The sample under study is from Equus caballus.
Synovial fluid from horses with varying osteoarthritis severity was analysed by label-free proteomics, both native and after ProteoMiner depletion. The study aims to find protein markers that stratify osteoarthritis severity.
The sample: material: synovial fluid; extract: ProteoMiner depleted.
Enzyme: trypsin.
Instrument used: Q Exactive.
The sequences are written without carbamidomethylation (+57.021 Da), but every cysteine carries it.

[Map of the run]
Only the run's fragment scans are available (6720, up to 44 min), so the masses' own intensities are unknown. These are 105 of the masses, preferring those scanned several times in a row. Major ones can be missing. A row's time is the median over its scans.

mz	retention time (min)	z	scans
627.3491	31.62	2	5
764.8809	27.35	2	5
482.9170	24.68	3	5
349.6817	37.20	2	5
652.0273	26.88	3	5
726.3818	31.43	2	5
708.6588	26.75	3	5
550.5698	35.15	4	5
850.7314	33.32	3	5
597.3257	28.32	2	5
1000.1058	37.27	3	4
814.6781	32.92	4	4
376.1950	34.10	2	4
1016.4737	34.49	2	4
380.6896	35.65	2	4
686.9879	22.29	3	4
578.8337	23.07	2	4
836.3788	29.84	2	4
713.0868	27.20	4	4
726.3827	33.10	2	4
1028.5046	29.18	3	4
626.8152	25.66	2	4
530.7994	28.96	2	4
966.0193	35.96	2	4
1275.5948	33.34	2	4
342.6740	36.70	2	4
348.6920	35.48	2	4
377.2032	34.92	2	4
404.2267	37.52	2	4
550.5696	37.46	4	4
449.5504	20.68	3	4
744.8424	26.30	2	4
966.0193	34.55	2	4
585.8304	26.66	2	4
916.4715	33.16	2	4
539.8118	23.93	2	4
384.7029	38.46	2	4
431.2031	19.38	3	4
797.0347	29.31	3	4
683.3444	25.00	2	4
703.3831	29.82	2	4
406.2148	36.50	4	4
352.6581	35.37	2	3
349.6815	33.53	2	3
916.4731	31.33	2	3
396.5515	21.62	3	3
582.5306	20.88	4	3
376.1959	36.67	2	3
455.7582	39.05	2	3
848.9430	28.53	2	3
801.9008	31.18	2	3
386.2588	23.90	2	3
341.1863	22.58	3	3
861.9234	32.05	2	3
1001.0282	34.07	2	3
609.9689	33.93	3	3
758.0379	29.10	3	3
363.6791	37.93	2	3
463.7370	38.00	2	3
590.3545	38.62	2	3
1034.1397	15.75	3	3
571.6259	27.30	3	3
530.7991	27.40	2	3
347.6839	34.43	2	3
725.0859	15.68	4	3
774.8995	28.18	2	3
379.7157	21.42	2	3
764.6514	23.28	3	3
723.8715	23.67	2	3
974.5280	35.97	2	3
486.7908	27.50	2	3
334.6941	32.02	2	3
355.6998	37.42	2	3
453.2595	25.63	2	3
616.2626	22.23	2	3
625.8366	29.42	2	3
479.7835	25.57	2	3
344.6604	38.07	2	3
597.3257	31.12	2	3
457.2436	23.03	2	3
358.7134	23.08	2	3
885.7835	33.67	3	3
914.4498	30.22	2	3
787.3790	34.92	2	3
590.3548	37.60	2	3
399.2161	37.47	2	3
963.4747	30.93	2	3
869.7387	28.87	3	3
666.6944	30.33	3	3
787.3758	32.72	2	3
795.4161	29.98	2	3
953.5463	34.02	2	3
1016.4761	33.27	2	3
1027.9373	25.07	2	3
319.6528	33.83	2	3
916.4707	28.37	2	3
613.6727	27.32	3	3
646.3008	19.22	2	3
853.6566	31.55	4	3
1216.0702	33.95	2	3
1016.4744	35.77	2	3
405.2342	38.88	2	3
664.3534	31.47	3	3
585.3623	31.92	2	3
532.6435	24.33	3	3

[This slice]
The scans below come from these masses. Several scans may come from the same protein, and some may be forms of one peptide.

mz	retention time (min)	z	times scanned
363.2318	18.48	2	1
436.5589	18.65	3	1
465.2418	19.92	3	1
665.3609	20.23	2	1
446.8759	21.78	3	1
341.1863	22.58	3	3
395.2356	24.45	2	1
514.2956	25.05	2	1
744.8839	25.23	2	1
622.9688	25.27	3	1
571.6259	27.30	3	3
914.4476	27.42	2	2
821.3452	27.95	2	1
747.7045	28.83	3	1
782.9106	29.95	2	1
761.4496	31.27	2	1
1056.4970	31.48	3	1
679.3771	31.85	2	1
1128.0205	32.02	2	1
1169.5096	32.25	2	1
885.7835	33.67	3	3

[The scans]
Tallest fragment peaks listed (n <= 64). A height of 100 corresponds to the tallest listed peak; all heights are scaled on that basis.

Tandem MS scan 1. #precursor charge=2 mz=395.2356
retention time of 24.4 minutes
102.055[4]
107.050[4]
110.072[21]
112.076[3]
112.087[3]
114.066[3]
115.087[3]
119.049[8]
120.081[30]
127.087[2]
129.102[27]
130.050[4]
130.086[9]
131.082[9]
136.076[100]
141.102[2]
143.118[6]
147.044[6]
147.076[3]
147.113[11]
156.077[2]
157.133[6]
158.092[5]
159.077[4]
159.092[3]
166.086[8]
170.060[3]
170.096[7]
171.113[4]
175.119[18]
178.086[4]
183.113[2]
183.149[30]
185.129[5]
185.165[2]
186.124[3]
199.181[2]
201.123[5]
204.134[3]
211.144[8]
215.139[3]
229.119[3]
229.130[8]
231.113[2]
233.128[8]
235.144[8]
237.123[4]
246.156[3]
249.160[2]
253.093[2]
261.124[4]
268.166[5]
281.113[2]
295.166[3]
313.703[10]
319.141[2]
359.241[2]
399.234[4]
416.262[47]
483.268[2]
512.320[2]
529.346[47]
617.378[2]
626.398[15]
Interpreted peaks:
y1 +R 175.12
y2 +A 246.16
y3 +L 359.24
y4 +G 416.26
y5 +L 529.35
y6 +P 626.40
y6^2+ 313.70
b2 +YP 261.12
y1-NH3 158.09
y2-NH3 229.13
y4-NH3 399.23
y5-NH3 512.32
a2 233.13
internal LG-CO 143.12
internal LA-CO 157.13
internal LG 171.11
internal PL-CO 183.15
internal LA 185.13
internal PL 211.14
internal PLG 268.17
imm(R-NH3) 112.09
imm(Y) 136.08
Possible peptides:
1. YPLGLAR - confident

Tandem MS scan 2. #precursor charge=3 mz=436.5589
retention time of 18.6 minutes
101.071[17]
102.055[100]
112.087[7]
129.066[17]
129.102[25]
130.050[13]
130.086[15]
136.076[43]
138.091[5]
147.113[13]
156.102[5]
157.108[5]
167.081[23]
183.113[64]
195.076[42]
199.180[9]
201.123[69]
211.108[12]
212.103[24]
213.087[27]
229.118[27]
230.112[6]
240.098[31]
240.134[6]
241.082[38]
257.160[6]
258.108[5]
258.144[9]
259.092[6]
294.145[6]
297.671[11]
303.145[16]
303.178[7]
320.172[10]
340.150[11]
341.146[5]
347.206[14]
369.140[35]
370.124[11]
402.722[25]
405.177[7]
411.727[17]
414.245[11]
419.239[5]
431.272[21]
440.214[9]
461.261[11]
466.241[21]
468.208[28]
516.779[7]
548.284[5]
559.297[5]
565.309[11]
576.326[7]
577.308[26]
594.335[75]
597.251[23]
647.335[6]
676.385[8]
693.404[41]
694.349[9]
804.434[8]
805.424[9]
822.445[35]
Interpreted peaks:
y1 +K 147.11
y2^2+ +Q 138.09
y3 +R 431.27
y4 +Y 594.34
y4^2+ 297.67
y5 +V 693.40
y5^2+ 347.21
y6 +E 822.45
y6^2+ 411.73
y7^2+ +V 461.26
b2 +QE 258.11
y1-H2O 129.10
y1-NH3 130.09
y2-H2O 257.16
y2-NH3 258.14
y3-NH3 414.25
y4-H2O 576.33
y4-NH3 577.31
y6-H2O 804.43
y6-NH3 805.42
y6-H2O^2+ 402.72
y8-H2O^2+ 516.78
b2-H2O 240.10
b2-NH3 241.08
b3-H2O 369.14
b3-NH3 370.12
b4-H2O 468.21
b5-H2O 597.25
a1 101.07
a2 230.11
internal EV-CO 201.12
internal EV-H2O 211.11
internal EV 229.12
internal EE 259.09
internal YR 320.17
internal VYR 419.24
internal EVYR 548.28
imm(E) 102.06
imm(R-NH3) 112.09
imm(Y) 136.08
Possible peptides:
1. QEEVEVYRQK - confident

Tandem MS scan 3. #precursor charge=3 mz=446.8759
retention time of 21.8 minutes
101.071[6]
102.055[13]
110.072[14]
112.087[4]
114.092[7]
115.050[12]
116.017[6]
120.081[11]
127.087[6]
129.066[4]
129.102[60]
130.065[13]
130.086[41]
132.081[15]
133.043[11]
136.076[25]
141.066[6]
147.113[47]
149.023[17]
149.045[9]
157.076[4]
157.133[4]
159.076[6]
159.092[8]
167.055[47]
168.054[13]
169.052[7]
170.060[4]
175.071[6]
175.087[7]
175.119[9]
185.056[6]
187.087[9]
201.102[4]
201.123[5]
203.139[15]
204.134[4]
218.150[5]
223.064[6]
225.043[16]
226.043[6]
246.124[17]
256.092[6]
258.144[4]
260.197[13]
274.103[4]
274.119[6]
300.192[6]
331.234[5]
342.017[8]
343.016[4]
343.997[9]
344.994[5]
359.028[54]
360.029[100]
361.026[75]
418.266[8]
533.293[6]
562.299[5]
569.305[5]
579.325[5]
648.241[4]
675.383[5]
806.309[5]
Interpreted peaks:
y1 +K 147.11
y2 +L 260.20
y3 +A 331.23
y4 +S 418.27
y5 +D 533.29
b2 +SW 274.12
y1-H2O 129.10
y1-NH3 130.09
y4-NH3^2+ 201.12
y5-H2O^2+ 258.14
a2 246.12
imm(E) 102.06
imm(R-NH3) 112.09
imm(C(cam)) 133.04
imm(W) 159.09
Possible peptides:
1. SWRESCDSALK - confident

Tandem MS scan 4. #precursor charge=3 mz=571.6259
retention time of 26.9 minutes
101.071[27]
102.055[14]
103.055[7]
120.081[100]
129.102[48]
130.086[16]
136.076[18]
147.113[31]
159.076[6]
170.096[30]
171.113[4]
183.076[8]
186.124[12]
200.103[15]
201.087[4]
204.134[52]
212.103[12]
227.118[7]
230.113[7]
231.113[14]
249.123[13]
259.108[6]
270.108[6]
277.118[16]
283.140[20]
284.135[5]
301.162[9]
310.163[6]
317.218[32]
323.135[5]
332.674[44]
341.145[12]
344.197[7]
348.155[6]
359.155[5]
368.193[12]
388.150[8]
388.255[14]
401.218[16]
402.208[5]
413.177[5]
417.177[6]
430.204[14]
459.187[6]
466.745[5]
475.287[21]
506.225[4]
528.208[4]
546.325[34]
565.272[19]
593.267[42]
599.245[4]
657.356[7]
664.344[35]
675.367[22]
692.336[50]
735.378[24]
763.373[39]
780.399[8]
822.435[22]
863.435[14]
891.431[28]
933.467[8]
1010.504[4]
Interpreted peaks:
y1 +K 147.11
y2 +G 204.13
y3 +L 317.22
y4 +A 388.26
y5 +S 475.29
y6 +A 546.33
y7 +E 675.37
y8 +F 822.44
b3 +SGR 301.16
b4 +E 430.20
b5 +Y 593.27
b6 +V 692.34
b7 +A 763.37
b8 +Q 891.43
y1-H2O 129.10
y1-NH3 130.09
y2-H2O 186.12
y7-H2O 657.36
y9-NH3 933.47
y9-H2O^2+ 466.75
b3-NH3 284.14
b4-NH3 413.18
a4 402.21
a5 565.27
a6 664.34
a7 735.38
a8 863.44
internal AS 159.08
internal VA 171.11
internal EA-H2O 183.08
internal AQ 200.10
internal EA 201.09
internal ASA-H2O 212.10
internal ASA 230.11
internal FE-CO 249.12
internal FE-H2O 259.11
internal FE 277.12
internal FEA 348.16
internal EASA 359.16
imm(Q) 101.07
imm(E) 102.06
imm(F) 120.08
imm(Y) 136.08
Possible peptides:
1. SGREYVAQFEASALGK - confident

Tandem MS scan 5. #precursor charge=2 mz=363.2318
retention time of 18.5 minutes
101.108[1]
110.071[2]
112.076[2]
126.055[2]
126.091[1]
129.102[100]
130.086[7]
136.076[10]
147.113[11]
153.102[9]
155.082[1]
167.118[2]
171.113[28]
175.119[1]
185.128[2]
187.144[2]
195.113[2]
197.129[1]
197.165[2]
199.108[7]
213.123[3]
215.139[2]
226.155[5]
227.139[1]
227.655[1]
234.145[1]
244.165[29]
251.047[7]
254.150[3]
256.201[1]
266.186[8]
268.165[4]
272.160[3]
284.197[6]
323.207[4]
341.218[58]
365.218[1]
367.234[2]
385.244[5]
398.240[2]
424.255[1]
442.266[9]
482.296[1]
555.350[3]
Interpreted peaks:
y1 +K 147.11
y2 +P 244.17
y3 +P 341.22
y4^2+ +I 227.66
y5 +T 555.35
b2 +AV 171.11
b3 +T 272.16
b4 +I 385.24
b5 +P 482.30
y1-H2O 129.10
y1-NH3 130.09
y2-H2O 226.16
y2-NH3 227.14
y3-H2O 323.21
b2-H2O 153.10
b3-H2O 254.15
b4-H2O 367.23
internal PP-CO 167.12
internal TI-CO 187.14
internal PP 195.11
internal TI-H2O 197.13
internal TI 215.14
imm(K) 101.11
Possible peptides:
1. AVTIPPK - confident

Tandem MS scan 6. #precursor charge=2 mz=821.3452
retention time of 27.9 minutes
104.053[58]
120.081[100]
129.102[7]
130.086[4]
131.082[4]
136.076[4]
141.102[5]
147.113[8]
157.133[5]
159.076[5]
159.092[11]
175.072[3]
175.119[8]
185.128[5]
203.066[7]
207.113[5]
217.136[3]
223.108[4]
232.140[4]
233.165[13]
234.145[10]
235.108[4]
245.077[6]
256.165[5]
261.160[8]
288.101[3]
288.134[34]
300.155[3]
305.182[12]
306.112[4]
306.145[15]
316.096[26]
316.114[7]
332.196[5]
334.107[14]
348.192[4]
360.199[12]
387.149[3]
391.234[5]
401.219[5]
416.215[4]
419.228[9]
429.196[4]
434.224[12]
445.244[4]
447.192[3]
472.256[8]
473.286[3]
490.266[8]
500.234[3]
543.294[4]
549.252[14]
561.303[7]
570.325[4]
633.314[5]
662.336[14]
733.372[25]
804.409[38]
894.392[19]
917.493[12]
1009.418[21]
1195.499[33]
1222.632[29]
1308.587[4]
Interpreted peaks:
y1 +R 175.12
y2 +G 232.14
y4 +GA 360.20
y5 +I 473.29
y6 +C 633.31
y8 +CT 894.39
y9 +D 1009.42
y10 +W 1195.50
y11 +I 1308.59
b2 +DS 203.07
b3 +M 334.11
b4 +I 447.19
b3-H2O 316.10
a2 175.07
a3 306.11
imm(M) 104.05
imm(W) 159.09
Possible peptides:
1. DSMIWDCTCIGAGR - confident

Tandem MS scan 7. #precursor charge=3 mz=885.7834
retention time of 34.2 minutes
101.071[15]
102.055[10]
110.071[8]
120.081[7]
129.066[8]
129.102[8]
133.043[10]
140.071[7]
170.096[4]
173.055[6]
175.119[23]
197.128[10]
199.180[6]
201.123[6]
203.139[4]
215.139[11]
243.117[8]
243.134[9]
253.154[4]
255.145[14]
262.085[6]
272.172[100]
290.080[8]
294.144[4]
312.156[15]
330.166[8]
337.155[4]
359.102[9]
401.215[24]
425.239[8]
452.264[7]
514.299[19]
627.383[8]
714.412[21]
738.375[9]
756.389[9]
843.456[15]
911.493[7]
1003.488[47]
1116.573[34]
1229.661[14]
Interpreted peaks:
y1 +R 175.12
y2 +P 272.17
y3 +E 401.22
y4 +L 514.30
y5 +L 627.38
y6 +S 714.41
y7 +E 843.46
y8 +C 1003.49
y9 +L 1116.57
y10 +L 1229.66
b2 +EL 243.13
b3 +S 330.17
b8 756.39
y2-NH3 255.15
b3-H2O 312.16
b4-H2O 425.24
b8-H2O 738.38
a1 102.06
a2 215.14
internal AG 129.07
internal GD 173.06
internal LS 201.12
internal CE-CO 262.09
internal CE 290.08
imm(Q) 101.07
imm(C(cam)) 133.04
Possible peptides:
1. ELSLAGNALGDEGAQLLCESLLEPR - confident

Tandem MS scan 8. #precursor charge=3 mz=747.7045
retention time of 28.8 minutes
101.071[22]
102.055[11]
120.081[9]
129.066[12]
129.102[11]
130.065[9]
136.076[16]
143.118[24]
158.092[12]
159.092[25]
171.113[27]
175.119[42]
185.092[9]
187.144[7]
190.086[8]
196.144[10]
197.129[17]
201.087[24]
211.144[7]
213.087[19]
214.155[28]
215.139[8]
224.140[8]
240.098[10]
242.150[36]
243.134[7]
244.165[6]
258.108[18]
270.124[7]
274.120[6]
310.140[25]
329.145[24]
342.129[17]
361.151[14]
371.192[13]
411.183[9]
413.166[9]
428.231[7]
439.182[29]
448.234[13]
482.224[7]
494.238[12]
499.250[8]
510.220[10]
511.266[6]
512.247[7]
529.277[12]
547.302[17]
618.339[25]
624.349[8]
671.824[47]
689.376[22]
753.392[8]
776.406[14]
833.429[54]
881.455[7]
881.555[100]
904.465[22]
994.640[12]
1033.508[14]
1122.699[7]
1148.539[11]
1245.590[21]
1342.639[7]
Interpreted peaks:
y1 +R 175.12
y3 +CL 448.23
y4 +V 547.30
y5 +A 618.34
y6 +A 689.38
y7 +S 776.41
y8 +G 833.43
y9 +A 904.47
y10 +E 1033.51
y11 +D 1148.54
y12 +P 1245.59
y13 +P 1342.64
y13^2+ 671.82
b2 +QI 242.15
b3 +W 428.23
b4 +T 529.28
y1-NH3 158.09
b2-H2O 224.14
b4-H2O 511.27
b4-NH3 512.25
b5-H2O 624.35
b6-H2O 753.39
b7-H2O 881.46
a1 101.07
a2 214.16
internal AG 129.07
internal PD-CO 185.09
internal TL-CO 187.14
internal TL-H2O 197.13
internal EA 201.09
internal PD 213.09
internal TL 215.14
internal EQ-H2O 240.10
internal LE 243.13
internal EQ 258.11
internal CL 274.12
internal PPD 310.14
internal PDE 342.13
internal PDEA 413.17
internal PPDE 439.18
internal PPDEA 510.22
imm(E) 102.06
imm(W) 159.09
Possible peptides:
1. QIWTLEQPPDEAGSAAVCLR - confident
Likely co-fragmented peptide: AVAEQIPLLVQGVR [z=2] - b2 171.11, b4 371.19, b5 499.25, y8 881.56, y9 994.64, y10 1122.70

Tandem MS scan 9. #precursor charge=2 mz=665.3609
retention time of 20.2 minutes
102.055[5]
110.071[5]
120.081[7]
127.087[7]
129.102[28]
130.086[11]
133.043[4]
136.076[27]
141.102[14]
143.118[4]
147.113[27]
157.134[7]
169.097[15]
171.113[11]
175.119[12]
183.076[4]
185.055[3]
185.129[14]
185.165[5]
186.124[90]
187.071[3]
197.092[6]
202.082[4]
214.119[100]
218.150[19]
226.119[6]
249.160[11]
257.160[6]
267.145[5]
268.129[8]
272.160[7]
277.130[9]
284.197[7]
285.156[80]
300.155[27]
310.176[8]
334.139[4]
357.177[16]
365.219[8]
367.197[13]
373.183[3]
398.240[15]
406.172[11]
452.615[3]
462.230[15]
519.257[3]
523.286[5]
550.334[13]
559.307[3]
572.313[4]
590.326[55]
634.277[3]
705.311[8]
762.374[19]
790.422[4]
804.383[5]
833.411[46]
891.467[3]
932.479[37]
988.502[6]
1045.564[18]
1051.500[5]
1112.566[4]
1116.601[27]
Interpreted peaks:
y1 +K 147.11
y2 +A 218.15
y5 +TRD 590.33
y7 +GD 762.37
y8 +A 833.41
y9 +V 932.48
y10 +L 1045.56
y10^2+ 523.29
y11 +A 1116.60
b2 +NV 214.12
b3 +A 285.16
b4 +L 398.24
b11 1112.57
y1-H2O 129.10
y1-NH3 130.09
y5-H2O 572.31
b2-NH3 197.09
b3-H2O 267.15
b3-NH3 268.13
b6-H2O 550.33
a2 186.12
a3 257.16
internal VA-CO 143.12
internal AL-CO 157.13
internal VA 171.11
internal AL 185.13
internal DA 187.07
internal VAL 284.20
internal DTR 373.18
Possible peptides:
1. NVALVAGDTRDAK - confident

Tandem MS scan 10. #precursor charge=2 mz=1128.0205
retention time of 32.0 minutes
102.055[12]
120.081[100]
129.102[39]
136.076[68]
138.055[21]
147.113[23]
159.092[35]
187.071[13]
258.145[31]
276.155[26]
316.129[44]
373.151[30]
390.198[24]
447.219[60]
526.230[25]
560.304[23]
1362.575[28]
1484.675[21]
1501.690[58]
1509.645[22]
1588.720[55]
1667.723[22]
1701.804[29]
Interpreted peaks:
y1 +K 147.11
y2 +E 276.16
y3 +N 390.20
y4 +G 447.22
y5 +L 560.30
y13 1501.69
y14 +S 1588.72
y15 +L 1701.80
b2 +EG 187.07
b13 1362.58
b14 +F 1509.65
y1-H2O 129.10
y2-H2O 258.15
y13-NH3 1484.68
b3-H2O 316.13
b4-H2O 373.15
a1 102.06
imm(F) 120.08
imm(Y) 136.08
imm(W) 159.09
Possible peptides:
1. EGFGYLSPTGTTEFWLGNEK with a sodium ion in place of a proton (+21.982 Da) (unlocalised) - fairly confident

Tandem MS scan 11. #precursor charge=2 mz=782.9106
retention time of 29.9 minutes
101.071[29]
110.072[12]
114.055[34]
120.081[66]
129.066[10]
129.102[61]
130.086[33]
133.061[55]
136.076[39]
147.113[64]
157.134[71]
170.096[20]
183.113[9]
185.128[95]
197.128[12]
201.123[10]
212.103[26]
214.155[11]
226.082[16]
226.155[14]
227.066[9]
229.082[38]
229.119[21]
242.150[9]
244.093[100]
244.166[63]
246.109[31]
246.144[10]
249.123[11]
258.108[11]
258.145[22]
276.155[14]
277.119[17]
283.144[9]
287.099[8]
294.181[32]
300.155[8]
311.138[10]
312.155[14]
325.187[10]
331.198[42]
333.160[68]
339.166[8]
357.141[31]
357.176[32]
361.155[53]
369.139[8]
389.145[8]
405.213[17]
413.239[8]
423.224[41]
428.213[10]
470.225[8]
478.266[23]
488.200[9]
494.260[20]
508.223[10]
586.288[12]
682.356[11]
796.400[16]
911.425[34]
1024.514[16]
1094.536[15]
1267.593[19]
Interpreted peaks:
y1 +K 147.11
y2 +P 244.17
y3 +S 331.20
y4 +F 478.27
y6 +GF 682.36
y7 +N 796.40
y8 +D 911.43
y9 +I 1024.51
y11 +DQ 1267.59
b2 +LA 185.13
b4 +ID 413.24
y1-H2O 129.10
y1-NH3 130.09
y2-H2O 226.16
a2 157.13
internal DNG 287.10
internal AID 300.16
internal IDQ 357.18
internal AIDQ 428.21
imm(Q) 101.07
imm(F) 120.08
Possible peptides:
1. LAIDQIDNGFFSPK - fairly confident

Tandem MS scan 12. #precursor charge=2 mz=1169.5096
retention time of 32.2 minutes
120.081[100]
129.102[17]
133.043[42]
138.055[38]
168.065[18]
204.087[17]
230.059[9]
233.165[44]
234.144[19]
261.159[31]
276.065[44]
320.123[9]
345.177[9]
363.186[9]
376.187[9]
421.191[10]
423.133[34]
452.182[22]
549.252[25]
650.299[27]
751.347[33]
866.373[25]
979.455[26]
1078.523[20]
Interpreted peaks:
y2 +SK 234.14
y3 +E 363.19
y5 +GE 549.25
y6 +T 650.30
y7 +T 751.35
y8 +D 866.37
y9 +L 979.46
y10 +V 1078.52
b2 +LF 261.16
b3 +C 421.19
y1-H2O 129.10
y3-H2O 345.18
a2 233.17
internal CD 276.07
internal DFG 320.12
internal FEV 376.19
internal FCD 423.13
imm(F) 120.08
imm(C(cam)) 133.04
Possible peptides:
1. LFCDFGDEFEVLDTTGEESK - confident

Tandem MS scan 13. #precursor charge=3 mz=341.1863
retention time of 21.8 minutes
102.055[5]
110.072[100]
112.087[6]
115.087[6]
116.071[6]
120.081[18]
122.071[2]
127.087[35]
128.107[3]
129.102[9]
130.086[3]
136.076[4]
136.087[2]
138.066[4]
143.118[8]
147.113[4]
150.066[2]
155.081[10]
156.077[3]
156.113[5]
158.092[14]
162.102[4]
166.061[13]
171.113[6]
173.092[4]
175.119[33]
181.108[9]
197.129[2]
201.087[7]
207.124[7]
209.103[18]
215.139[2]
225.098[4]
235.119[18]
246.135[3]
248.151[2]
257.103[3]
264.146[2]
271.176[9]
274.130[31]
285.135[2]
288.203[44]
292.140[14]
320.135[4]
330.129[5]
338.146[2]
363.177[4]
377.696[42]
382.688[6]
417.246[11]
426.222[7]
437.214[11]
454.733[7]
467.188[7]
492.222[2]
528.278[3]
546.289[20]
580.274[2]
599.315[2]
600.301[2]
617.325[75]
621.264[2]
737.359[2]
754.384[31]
Interpreted peaks:
y1 +R 175.12
y2 +L 288.20
y3 +E 417.25
y4 +E 546.29
y5 +A 617.33
y6 +H 754.38
y6^2+ 377.70
y7^2+ +P 426.22
y8^2+ +G 454.73
b2 +LG 171.11
y1-NH3 158.09
y2-NH3 271.18
y4-H2O 528.28
y5-H2O 599.32
y5-NH3 600.30
y6-NH3 737.36
a2 143.12
internal GP-CO 127.09
internal GP 155.08
internal AE-CO 173.09
internal HA-CO 181.11
internal AE 201.09
internal PH-CO 207.12
internal HA 209.10
internal PH 235.12
internal GPH 292.14
internal HAE-H2O 320.14
internal AEE 330.13
internal HAE 338.15
internal GPHA 363.18
internal HAEE 467.19
imm(E) 102.06
imm(H) 110.07
imm(R-NH3) 112.09
Possible peptides:
1. LGPHAEELR - confident

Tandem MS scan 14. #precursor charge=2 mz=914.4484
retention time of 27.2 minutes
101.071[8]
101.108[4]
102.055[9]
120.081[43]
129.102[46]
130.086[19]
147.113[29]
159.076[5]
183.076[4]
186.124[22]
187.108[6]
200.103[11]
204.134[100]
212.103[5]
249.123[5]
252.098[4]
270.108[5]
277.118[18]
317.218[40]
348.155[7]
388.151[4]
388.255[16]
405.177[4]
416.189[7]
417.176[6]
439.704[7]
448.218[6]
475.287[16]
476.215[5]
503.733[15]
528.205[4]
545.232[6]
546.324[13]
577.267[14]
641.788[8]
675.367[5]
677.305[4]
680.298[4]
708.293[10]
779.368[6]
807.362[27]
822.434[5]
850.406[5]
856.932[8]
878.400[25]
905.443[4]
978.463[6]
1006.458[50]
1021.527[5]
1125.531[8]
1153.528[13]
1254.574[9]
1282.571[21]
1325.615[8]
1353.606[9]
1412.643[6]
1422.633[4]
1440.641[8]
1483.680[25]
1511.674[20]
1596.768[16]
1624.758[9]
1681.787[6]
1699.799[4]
Against scan 4, the neutral mass is about 115.03 Da heavier. Recurring here: scan 4's y1, y2, y3, y4, y5, y6, y7 and y8. Shifted by that mass: scan 4's b3 to 416.19 (b4 here), b4 to 545.23 (b5 here), b5 to 708.29 (b6 here), b6 to 807.36 (b7 here), b7 to 878.40 (b8 here).
Interpreted peaks:
y1 +K 147.11
y2 +G 204.13
y3 +L 317.22
y4 +A 388.26
y5 +S 475.29
y6 +A 546.32
y7 +E 675.37
y8 +F 822.43
y10 +AQ 1021.53
y16^2+ 856.93
b4 416.19
b5 +E 545.23
b6 +Y 708.29
b7 +V 807.36
b8 +A 878.40
b8^2+ 439.70
b9 +Q 1006.46
b9^2+ 503.73
b10 +F 1153.53
b10^2+ 577.27
b11 +E 1282.57
b11^2+ 641.79
b12 +A 1353.61
b12^2+ 677.31
b13 +S 1440.64
b14 +A 1511.67
b15 +L 1624.76
b16 +G 1681.79
y1-H2O 129.10
y1-NH3 130.09
y2-H2O 186.12
y2-NH3 187.11
b5-NH3 528.21
b13-H2O 1422.63
a6 680.30
a7 779.37
a8 850.41
a9 978.46
a10 1125.53
a11 1254.57
a12 1325.62
a13 1412.64
a14 1483.68
a15 1596.77
parent-H2O^2+ 905.44
internal AS 159.08
internal AQ 200.10
internal FE-CO 249.12
internal FE 277.12
internal FEA 348.16
internal QFE 405.18
internal AQFE 476.22
imm(Q) 101.07
imm(K) 101.11
imm(E) 102.06
imm(F) 120.08
Possible peptides:
1. DSGREYVAQFEASALGK - confident

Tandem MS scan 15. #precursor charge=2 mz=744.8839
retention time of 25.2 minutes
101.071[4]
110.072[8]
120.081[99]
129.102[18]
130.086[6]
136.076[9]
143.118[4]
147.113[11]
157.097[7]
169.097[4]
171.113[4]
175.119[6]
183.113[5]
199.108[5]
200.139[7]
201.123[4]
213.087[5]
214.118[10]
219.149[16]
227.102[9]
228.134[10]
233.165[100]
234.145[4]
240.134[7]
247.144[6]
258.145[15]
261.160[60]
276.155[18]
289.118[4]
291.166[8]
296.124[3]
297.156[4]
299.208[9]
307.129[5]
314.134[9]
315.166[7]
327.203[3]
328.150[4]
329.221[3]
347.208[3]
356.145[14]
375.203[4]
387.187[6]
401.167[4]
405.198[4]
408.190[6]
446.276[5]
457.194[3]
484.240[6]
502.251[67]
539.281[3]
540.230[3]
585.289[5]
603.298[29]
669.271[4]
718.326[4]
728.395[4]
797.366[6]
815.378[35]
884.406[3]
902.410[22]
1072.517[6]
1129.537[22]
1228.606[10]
Interpreted peaks:
y1 +K 147.11
y2 +E 276.16
y3 +E 405.20
y4 +P 502.25
y5 +T 603.30
y6 +D 718.33
y7 +P 815.38
y7^2+ 408.19
y8 +S 902.41
y10 +GL 1072.52
y11 +G 1129.54
y12 +V 1228.61
b2 +IF 261.16
y1-H2O 129.10
y1-NH3 130.09
y2-H2O 258.15
y3-H2O 387.19
y4-H2O 484.24
y5-H2O 585.29
y7-H2O 797.37
y8-H2O 884.41
a2 233.17
internal GL-CO 143.12
internal VG 157.10
internal GL 171.11
internal LS-H2O 183.11
internal TP 199.11
internal LS 201.12
internal PD 213.09
internal VGG 214.12
internal FV-CO 219.15
internal PE 227.10
internal GGL 228.13
internal FV 247.14
internal PDT-H2O 296.12
internal PDT 314.13
internal GGLS 315.17
internal VGGL 327.20
internal TPE 328.15
internal PEE 356.15
internal SPDT 401.17
internal TPEE 457.19
internal PDTPE 540.23
internal PDTPEE 669.27
imm(F) 120.08
Possible peptides:
1. IFVGGLSPDTPEEK - confident

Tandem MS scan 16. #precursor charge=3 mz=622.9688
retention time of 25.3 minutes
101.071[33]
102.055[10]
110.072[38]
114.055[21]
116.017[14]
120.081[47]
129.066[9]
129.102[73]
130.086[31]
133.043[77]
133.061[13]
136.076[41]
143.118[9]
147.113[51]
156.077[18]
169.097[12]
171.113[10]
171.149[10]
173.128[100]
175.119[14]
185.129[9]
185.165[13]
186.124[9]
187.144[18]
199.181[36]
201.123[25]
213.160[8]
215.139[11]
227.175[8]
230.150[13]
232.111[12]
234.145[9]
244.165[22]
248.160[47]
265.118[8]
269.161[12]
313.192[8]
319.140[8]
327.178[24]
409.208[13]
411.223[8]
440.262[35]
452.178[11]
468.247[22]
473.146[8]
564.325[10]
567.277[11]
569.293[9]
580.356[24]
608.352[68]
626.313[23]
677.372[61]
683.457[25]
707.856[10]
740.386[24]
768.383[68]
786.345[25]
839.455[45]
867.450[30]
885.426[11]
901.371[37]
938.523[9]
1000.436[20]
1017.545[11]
Interpreted peaks:
y1 +K 147.11
y2 +T 248.16
y3 +Y 411.22
y4 +G 468.25
y5 +T 569.29
y6 +G 626.31
y7 +C 786.35
y8 +D 901.37
y9 +V 1000.44
b1 +(ac)-A 114.06
b3 +GR 327.18
b4 +L 440.26
b5^2+ +P 269.16
b6 +A 608.35
b7 +C 768.38
b8 +V 867.45
y1-H2O 129.10
y1-NH3 130.09
y2-H2O 230.15
a6 580.36
a7 740.39
a8 839.46
imm(C(cam)) 133.04
imm(Y) 136.08
Possible peptides:
1. (ac)-AGRLPACVVDCGTGYTK - confident

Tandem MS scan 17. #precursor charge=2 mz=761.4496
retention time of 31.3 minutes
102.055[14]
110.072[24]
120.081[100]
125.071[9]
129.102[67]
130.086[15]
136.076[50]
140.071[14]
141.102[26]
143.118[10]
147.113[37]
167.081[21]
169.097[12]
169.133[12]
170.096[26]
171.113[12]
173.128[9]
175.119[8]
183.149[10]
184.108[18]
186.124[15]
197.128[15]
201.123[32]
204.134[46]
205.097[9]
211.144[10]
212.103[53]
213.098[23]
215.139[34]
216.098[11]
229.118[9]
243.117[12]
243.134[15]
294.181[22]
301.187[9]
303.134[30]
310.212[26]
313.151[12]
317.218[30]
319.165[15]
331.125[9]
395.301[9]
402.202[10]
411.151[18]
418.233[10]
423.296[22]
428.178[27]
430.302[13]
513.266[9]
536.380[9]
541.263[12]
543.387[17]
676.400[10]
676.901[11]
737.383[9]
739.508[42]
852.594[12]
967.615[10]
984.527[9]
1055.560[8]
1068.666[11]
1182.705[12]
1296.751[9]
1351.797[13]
Interpreted peaks:
y1 +K 147.11
y2 +G 204.13
y3 +L 317.22
y4 +L 430.30
y5 +L 543.39
y7 +PV 739.51
y8 +L 852.59
y9 +D 967.62
y10 +T 1068.67
y11 +N 1182.71
b2 +IE 243.13
y1-H2O 129.10
y1-NH3 130.09
y2-H2O 186.12
a2 215.14
internal LPV 310.21
internal PNT 313.15
internal NTD 331.13
internal LPVL 423.30
internal PNTD 428.18
internal PVLLL 536.38
internal PNTDL 541.26
imm(E) 102.06
Possible peptides:
1. IEPNTDLPVLLLGK - confident

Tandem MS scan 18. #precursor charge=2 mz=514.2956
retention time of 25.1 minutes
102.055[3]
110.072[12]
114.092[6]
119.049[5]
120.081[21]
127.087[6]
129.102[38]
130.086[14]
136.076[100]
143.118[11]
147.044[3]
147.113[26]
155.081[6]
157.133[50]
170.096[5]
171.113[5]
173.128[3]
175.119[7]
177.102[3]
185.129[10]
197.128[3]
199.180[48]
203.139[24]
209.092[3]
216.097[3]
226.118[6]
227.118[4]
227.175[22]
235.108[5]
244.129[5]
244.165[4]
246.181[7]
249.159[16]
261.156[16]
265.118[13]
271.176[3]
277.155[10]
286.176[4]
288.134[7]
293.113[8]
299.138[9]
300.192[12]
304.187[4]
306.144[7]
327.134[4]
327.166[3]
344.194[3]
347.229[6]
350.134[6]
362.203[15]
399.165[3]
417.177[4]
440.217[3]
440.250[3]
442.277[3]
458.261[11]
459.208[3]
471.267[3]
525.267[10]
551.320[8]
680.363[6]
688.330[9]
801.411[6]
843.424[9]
Interpreted peaks:
y1 +K 147.11
y2 +N 261.16
y3 +T 362.20
y4 +Y 525.27
y5 +Y 688.33
y6 +I 801.41
b2 +LL 227.18
y1-H2O 129.10
y1-NH3 130.09
y2-NH3 244.13
y3-H2O 344.19
a2 199.18
internal IYY 440.22
imm(Y) 136.08
Possible peptides:
1. LLIYYTNK - confident

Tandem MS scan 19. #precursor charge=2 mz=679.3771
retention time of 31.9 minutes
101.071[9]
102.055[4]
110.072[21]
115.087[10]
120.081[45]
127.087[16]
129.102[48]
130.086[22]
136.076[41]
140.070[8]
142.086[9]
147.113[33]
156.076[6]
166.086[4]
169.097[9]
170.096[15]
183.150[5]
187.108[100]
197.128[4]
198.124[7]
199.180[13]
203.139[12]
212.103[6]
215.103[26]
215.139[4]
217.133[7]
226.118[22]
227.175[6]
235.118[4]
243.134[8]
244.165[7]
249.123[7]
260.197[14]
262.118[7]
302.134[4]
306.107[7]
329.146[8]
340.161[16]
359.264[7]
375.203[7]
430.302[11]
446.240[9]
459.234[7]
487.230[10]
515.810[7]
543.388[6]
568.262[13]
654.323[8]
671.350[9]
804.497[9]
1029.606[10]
Interpreted peaks:
y1 +K 147.11
y2 +L 260.20
y3 +V 359.26
y4 +A 430.30
y5 +L 543.39
y7 +NF 804.50
y9 +PQ 1029.61
b2 +DV 215.10
b3 +N 329.15
y1-H2O 129.10
y1-NH3 130.09
a2 187.11
internal PQ-CO 198.12
internal NP 212.10
internal PQ 226.12
internal NF 262.12
internal NPQ 340.16
internal NFL 375.20
internal NFLA 446.24
internal PQNF 487.23
internal PQNFLA 671.35
imm(Q) 101.07
imm(F) 120.08
Possible peptides:
1. DVNPQNFLAVLK - confident

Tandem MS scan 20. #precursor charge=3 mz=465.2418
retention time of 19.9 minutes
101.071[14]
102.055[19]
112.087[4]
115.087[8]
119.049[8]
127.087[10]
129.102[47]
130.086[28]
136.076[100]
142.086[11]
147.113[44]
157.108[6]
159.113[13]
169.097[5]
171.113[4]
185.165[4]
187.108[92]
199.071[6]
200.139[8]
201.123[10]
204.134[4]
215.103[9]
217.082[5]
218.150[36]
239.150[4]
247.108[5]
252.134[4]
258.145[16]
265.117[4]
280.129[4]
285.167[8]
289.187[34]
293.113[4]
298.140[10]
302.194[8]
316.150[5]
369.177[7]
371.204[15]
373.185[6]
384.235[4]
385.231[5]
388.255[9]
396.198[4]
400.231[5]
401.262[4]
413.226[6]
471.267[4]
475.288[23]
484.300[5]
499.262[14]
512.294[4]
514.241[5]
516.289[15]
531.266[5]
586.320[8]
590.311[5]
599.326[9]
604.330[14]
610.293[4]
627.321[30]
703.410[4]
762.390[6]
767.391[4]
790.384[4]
Interpreted peaks:
y1 +K 147.11
y2 +A 218.15
y3 +A 289.19
y4 +V 388.26
y5 +S 475.29
y6 +E 604.33
y7 +Y 767.39
y10^2+ +RQQ 590.31
b2 +DV 215.10
b3 +R 371.20
b4 +Q 499.26
b5 +Q 627.32
b6 +Y 790.38
y1-H2O 129.10
y1-NH3 130.09
y2-H2O 200.14
y2-NH3 201.12
y6-H2O 586.32
b5-NH3 610.29
a2 187.11
a4 471.27
a5 599.33
a6 762.39
internal VA 171.11
internal ES-H2O 199.07
internal ES 217.08
internal SVA 258.15
internal YE-CO 265.12
internal RQ 285.17
internal YE 293.11
internal ESV-H2O 298.14
internal ESV 316.15
internal VRQ 384.24
internal RQQ 413.23
internal VRQQ 512.29
imm(Q) 101.07
imm(E) 102.06
imm(R-NH3) 112.09
imm(Y) 136.08
Possible peptides:
1. DVRQQYESVAAK - confident

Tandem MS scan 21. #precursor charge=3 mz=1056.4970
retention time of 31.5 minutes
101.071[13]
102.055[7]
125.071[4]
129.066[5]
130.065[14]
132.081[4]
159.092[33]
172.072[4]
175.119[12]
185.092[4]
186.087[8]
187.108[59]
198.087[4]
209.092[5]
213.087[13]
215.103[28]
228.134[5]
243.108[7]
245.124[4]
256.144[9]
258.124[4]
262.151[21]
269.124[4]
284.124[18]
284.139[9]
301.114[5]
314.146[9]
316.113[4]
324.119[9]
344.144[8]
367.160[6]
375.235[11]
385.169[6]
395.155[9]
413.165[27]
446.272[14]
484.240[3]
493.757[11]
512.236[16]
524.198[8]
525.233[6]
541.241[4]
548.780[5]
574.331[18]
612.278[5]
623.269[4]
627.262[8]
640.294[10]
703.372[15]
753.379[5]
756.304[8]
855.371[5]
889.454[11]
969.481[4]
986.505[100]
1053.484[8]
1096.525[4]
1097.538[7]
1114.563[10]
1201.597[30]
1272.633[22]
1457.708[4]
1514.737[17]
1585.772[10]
Interpreted peaks: -
Possible peptides: no confident match

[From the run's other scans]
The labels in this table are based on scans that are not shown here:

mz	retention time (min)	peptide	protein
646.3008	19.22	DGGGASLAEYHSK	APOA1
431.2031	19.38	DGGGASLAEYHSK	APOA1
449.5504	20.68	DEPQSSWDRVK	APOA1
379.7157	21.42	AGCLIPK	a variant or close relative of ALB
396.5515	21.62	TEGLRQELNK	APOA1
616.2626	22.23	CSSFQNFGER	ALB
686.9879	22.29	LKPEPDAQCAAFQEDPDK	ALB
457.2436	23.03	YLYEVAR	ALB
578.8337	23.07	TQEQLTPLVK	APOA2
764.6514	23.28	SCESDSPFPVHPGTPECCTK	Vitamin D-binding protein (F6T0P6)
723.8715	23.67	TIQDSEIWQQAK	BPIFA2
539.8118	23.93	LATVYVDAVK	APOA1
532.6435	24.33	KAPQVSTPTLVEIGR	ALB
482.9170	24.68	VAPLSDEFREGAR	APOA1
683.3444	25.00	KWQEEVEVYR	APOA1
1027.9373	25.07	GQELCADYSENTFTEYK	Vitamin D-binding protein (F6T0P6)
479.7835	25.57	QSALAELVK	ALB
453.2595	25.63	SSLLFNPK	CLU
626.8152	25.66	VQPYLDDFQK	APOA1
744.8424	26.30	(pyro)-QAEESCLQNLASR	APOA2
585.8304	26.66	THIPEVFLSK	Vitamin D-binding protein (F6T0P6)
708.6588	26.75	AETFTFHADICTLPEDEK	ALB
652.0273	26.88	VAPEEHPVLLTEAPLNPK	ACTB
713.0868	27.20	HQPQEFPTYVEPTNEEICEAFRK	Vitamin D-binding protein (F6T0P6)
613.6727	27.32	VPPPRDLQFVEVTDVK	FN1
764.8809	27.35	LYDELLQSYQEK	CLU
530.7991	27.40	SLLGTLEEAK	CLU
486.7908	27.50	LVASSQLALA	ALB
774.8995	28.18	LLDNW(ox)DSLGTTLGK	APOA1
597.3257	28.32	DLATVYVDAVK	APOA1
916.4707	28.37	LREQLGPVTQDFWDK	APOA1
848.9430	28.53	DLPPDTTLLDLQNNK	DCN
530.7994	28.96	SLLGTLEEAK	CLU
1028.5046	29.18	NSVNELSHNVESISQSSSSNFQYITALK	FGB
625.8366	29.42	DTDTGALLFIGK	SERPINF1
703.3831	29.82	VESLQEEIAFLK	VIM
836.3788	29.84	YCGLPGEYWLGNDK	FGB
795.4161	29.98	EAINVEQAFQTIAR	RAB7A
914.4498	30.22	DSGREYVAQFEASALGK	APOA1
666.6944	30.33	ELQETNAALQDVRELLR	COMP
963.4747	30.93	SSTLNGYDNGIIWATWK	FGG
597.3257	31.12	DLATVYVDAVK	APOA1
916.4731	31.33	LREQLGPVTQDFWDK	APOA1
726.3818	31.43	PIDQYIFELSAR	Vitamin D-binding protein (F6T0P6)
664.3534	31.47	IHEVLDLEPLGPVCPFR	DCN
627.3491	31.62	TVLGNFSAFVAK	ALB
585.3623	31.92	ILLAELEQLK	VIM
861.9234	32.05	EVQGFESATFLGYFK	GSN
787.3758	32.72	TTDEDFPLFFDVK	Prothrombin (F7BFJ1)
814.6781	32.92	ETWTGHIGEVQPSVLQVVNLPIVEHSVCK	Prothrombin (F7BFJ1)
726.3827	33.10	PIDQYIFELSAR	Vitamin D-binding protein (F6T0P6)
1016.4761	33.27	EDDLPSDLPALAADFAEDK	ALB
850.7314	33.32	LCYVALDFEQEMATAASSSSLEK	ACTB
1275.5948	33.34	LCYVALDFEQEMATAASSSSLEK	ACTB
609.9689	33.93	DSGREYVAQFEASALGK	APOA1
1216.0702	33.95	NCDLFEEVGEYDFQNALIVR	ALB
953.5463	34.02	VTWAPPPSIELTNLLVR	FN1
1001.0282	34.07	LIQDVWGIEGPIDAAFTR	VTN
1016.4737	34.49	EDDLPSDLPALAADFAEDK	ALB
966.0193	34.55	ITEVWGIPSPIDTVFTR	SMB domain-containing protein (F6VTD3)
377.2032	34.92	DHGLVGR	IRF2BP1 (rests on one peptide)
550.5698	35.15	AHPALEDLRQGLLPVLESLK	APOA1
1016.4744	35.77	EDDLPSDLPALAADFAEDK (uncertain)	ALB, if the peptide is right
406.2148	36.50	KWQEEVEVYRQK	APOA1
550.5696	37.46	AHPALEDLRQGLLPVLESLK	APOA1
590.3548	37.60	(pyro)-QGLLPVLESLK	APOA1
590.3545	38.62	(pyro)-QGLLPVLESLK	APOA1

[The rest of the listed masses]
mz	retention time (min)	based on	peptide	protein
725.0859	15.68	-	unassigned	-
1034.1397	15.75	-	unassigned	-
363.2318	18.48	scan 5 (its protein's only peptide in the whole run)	AVTIPPK	GSDMB (rests on one peptide)
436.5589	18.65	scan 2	QEEVEVYRQK	APOA1
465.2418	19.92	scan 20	DVRQQYESVAAK	VIM
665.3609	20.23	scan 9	NVALVAGDTRDAK	ECM1
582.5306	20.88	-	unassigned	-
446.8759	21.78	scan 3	SWRESCDSALK	CAPZA1
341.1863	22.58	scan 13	LGPHAEELR	APOA4
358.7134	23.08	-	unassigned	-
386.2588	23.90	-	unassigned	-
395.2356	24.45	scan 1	YPLGLAR	Complement C3 (A0A9L0RG95)
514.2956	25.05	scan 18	LLIYYTNK	a variant or close relative of IGL
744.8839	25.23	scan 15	IFVGGLSPDTPEEK	a variant or close relative of HNRNPAB
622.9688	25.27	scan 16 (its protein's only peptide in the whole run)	(ac)-AGRLPACVVDCGTGYTK	ACTR3 (rests on one peptide)
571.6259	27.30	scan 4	SGREYVAQFEASALGK	APOA1
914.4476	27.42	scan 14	DSGREYVAQFEASALGK	APOA1
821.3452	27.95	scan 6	DSMIWDCTCIGAGR	FN1
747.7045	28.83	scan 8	QIWTLEQPPDEAGSAAVCLR	FSCN1
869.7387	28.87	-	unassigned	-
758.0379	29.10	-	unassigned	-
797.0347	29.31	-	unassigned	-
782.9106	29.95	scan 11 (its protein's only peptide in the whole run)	LAIDQIDNGFFSPK	PYGL (rests on one peptide)
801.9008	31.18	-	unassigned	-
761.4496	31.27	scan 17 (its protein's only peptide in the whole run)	IEPNTDLPVLLLGK	HTRA4 (rests on one peptide)
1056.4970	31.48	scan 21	unassigned	-
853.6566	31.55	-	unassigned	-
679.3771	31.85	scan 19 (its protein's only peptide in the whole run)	DVNPQNFLAVLK	LGMN (rests on one peptide)
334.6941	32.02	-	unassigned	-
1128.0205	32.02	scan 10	EGFGYLSPTGTTEFWLGNEK, carrying a sodium ion in place of a proton (+21.982 Da) at an undetermined site	FGG
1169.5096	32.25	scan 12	LFCDFGDEFEVLDTTGEESK	UBA6
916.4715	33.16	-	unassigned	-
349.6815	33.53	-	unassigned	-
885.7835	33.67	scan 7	ELSLAGNALGDEGAQLLCESLLEPR	RNH1
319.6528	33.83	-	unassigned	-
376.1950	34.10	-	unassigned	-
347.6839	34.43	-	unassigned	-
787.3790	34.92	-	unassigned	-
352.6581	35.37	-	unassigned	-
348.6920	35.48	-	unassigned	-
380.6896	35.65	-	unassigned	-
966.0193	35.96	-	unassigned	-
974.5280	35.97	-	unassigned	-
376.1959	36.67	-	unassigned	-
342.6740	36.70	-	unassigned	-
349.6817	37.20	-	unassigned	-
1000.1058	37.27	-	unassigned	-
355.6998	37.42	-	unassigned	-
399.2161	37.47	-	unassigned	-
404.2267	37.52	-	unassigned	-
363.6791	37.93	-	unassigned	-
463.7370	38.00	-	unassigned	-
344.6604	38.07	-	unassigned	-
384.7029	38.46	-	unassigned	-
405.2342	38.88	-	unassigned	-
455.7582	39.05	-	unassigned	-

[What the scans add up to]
- Scans 2, 4 and 14: 3 peptides of Apolipoprotein A-I (APOA1, A0A9L0RR06). These scans cover residues 47-63 and 132-141 of its 251 residues.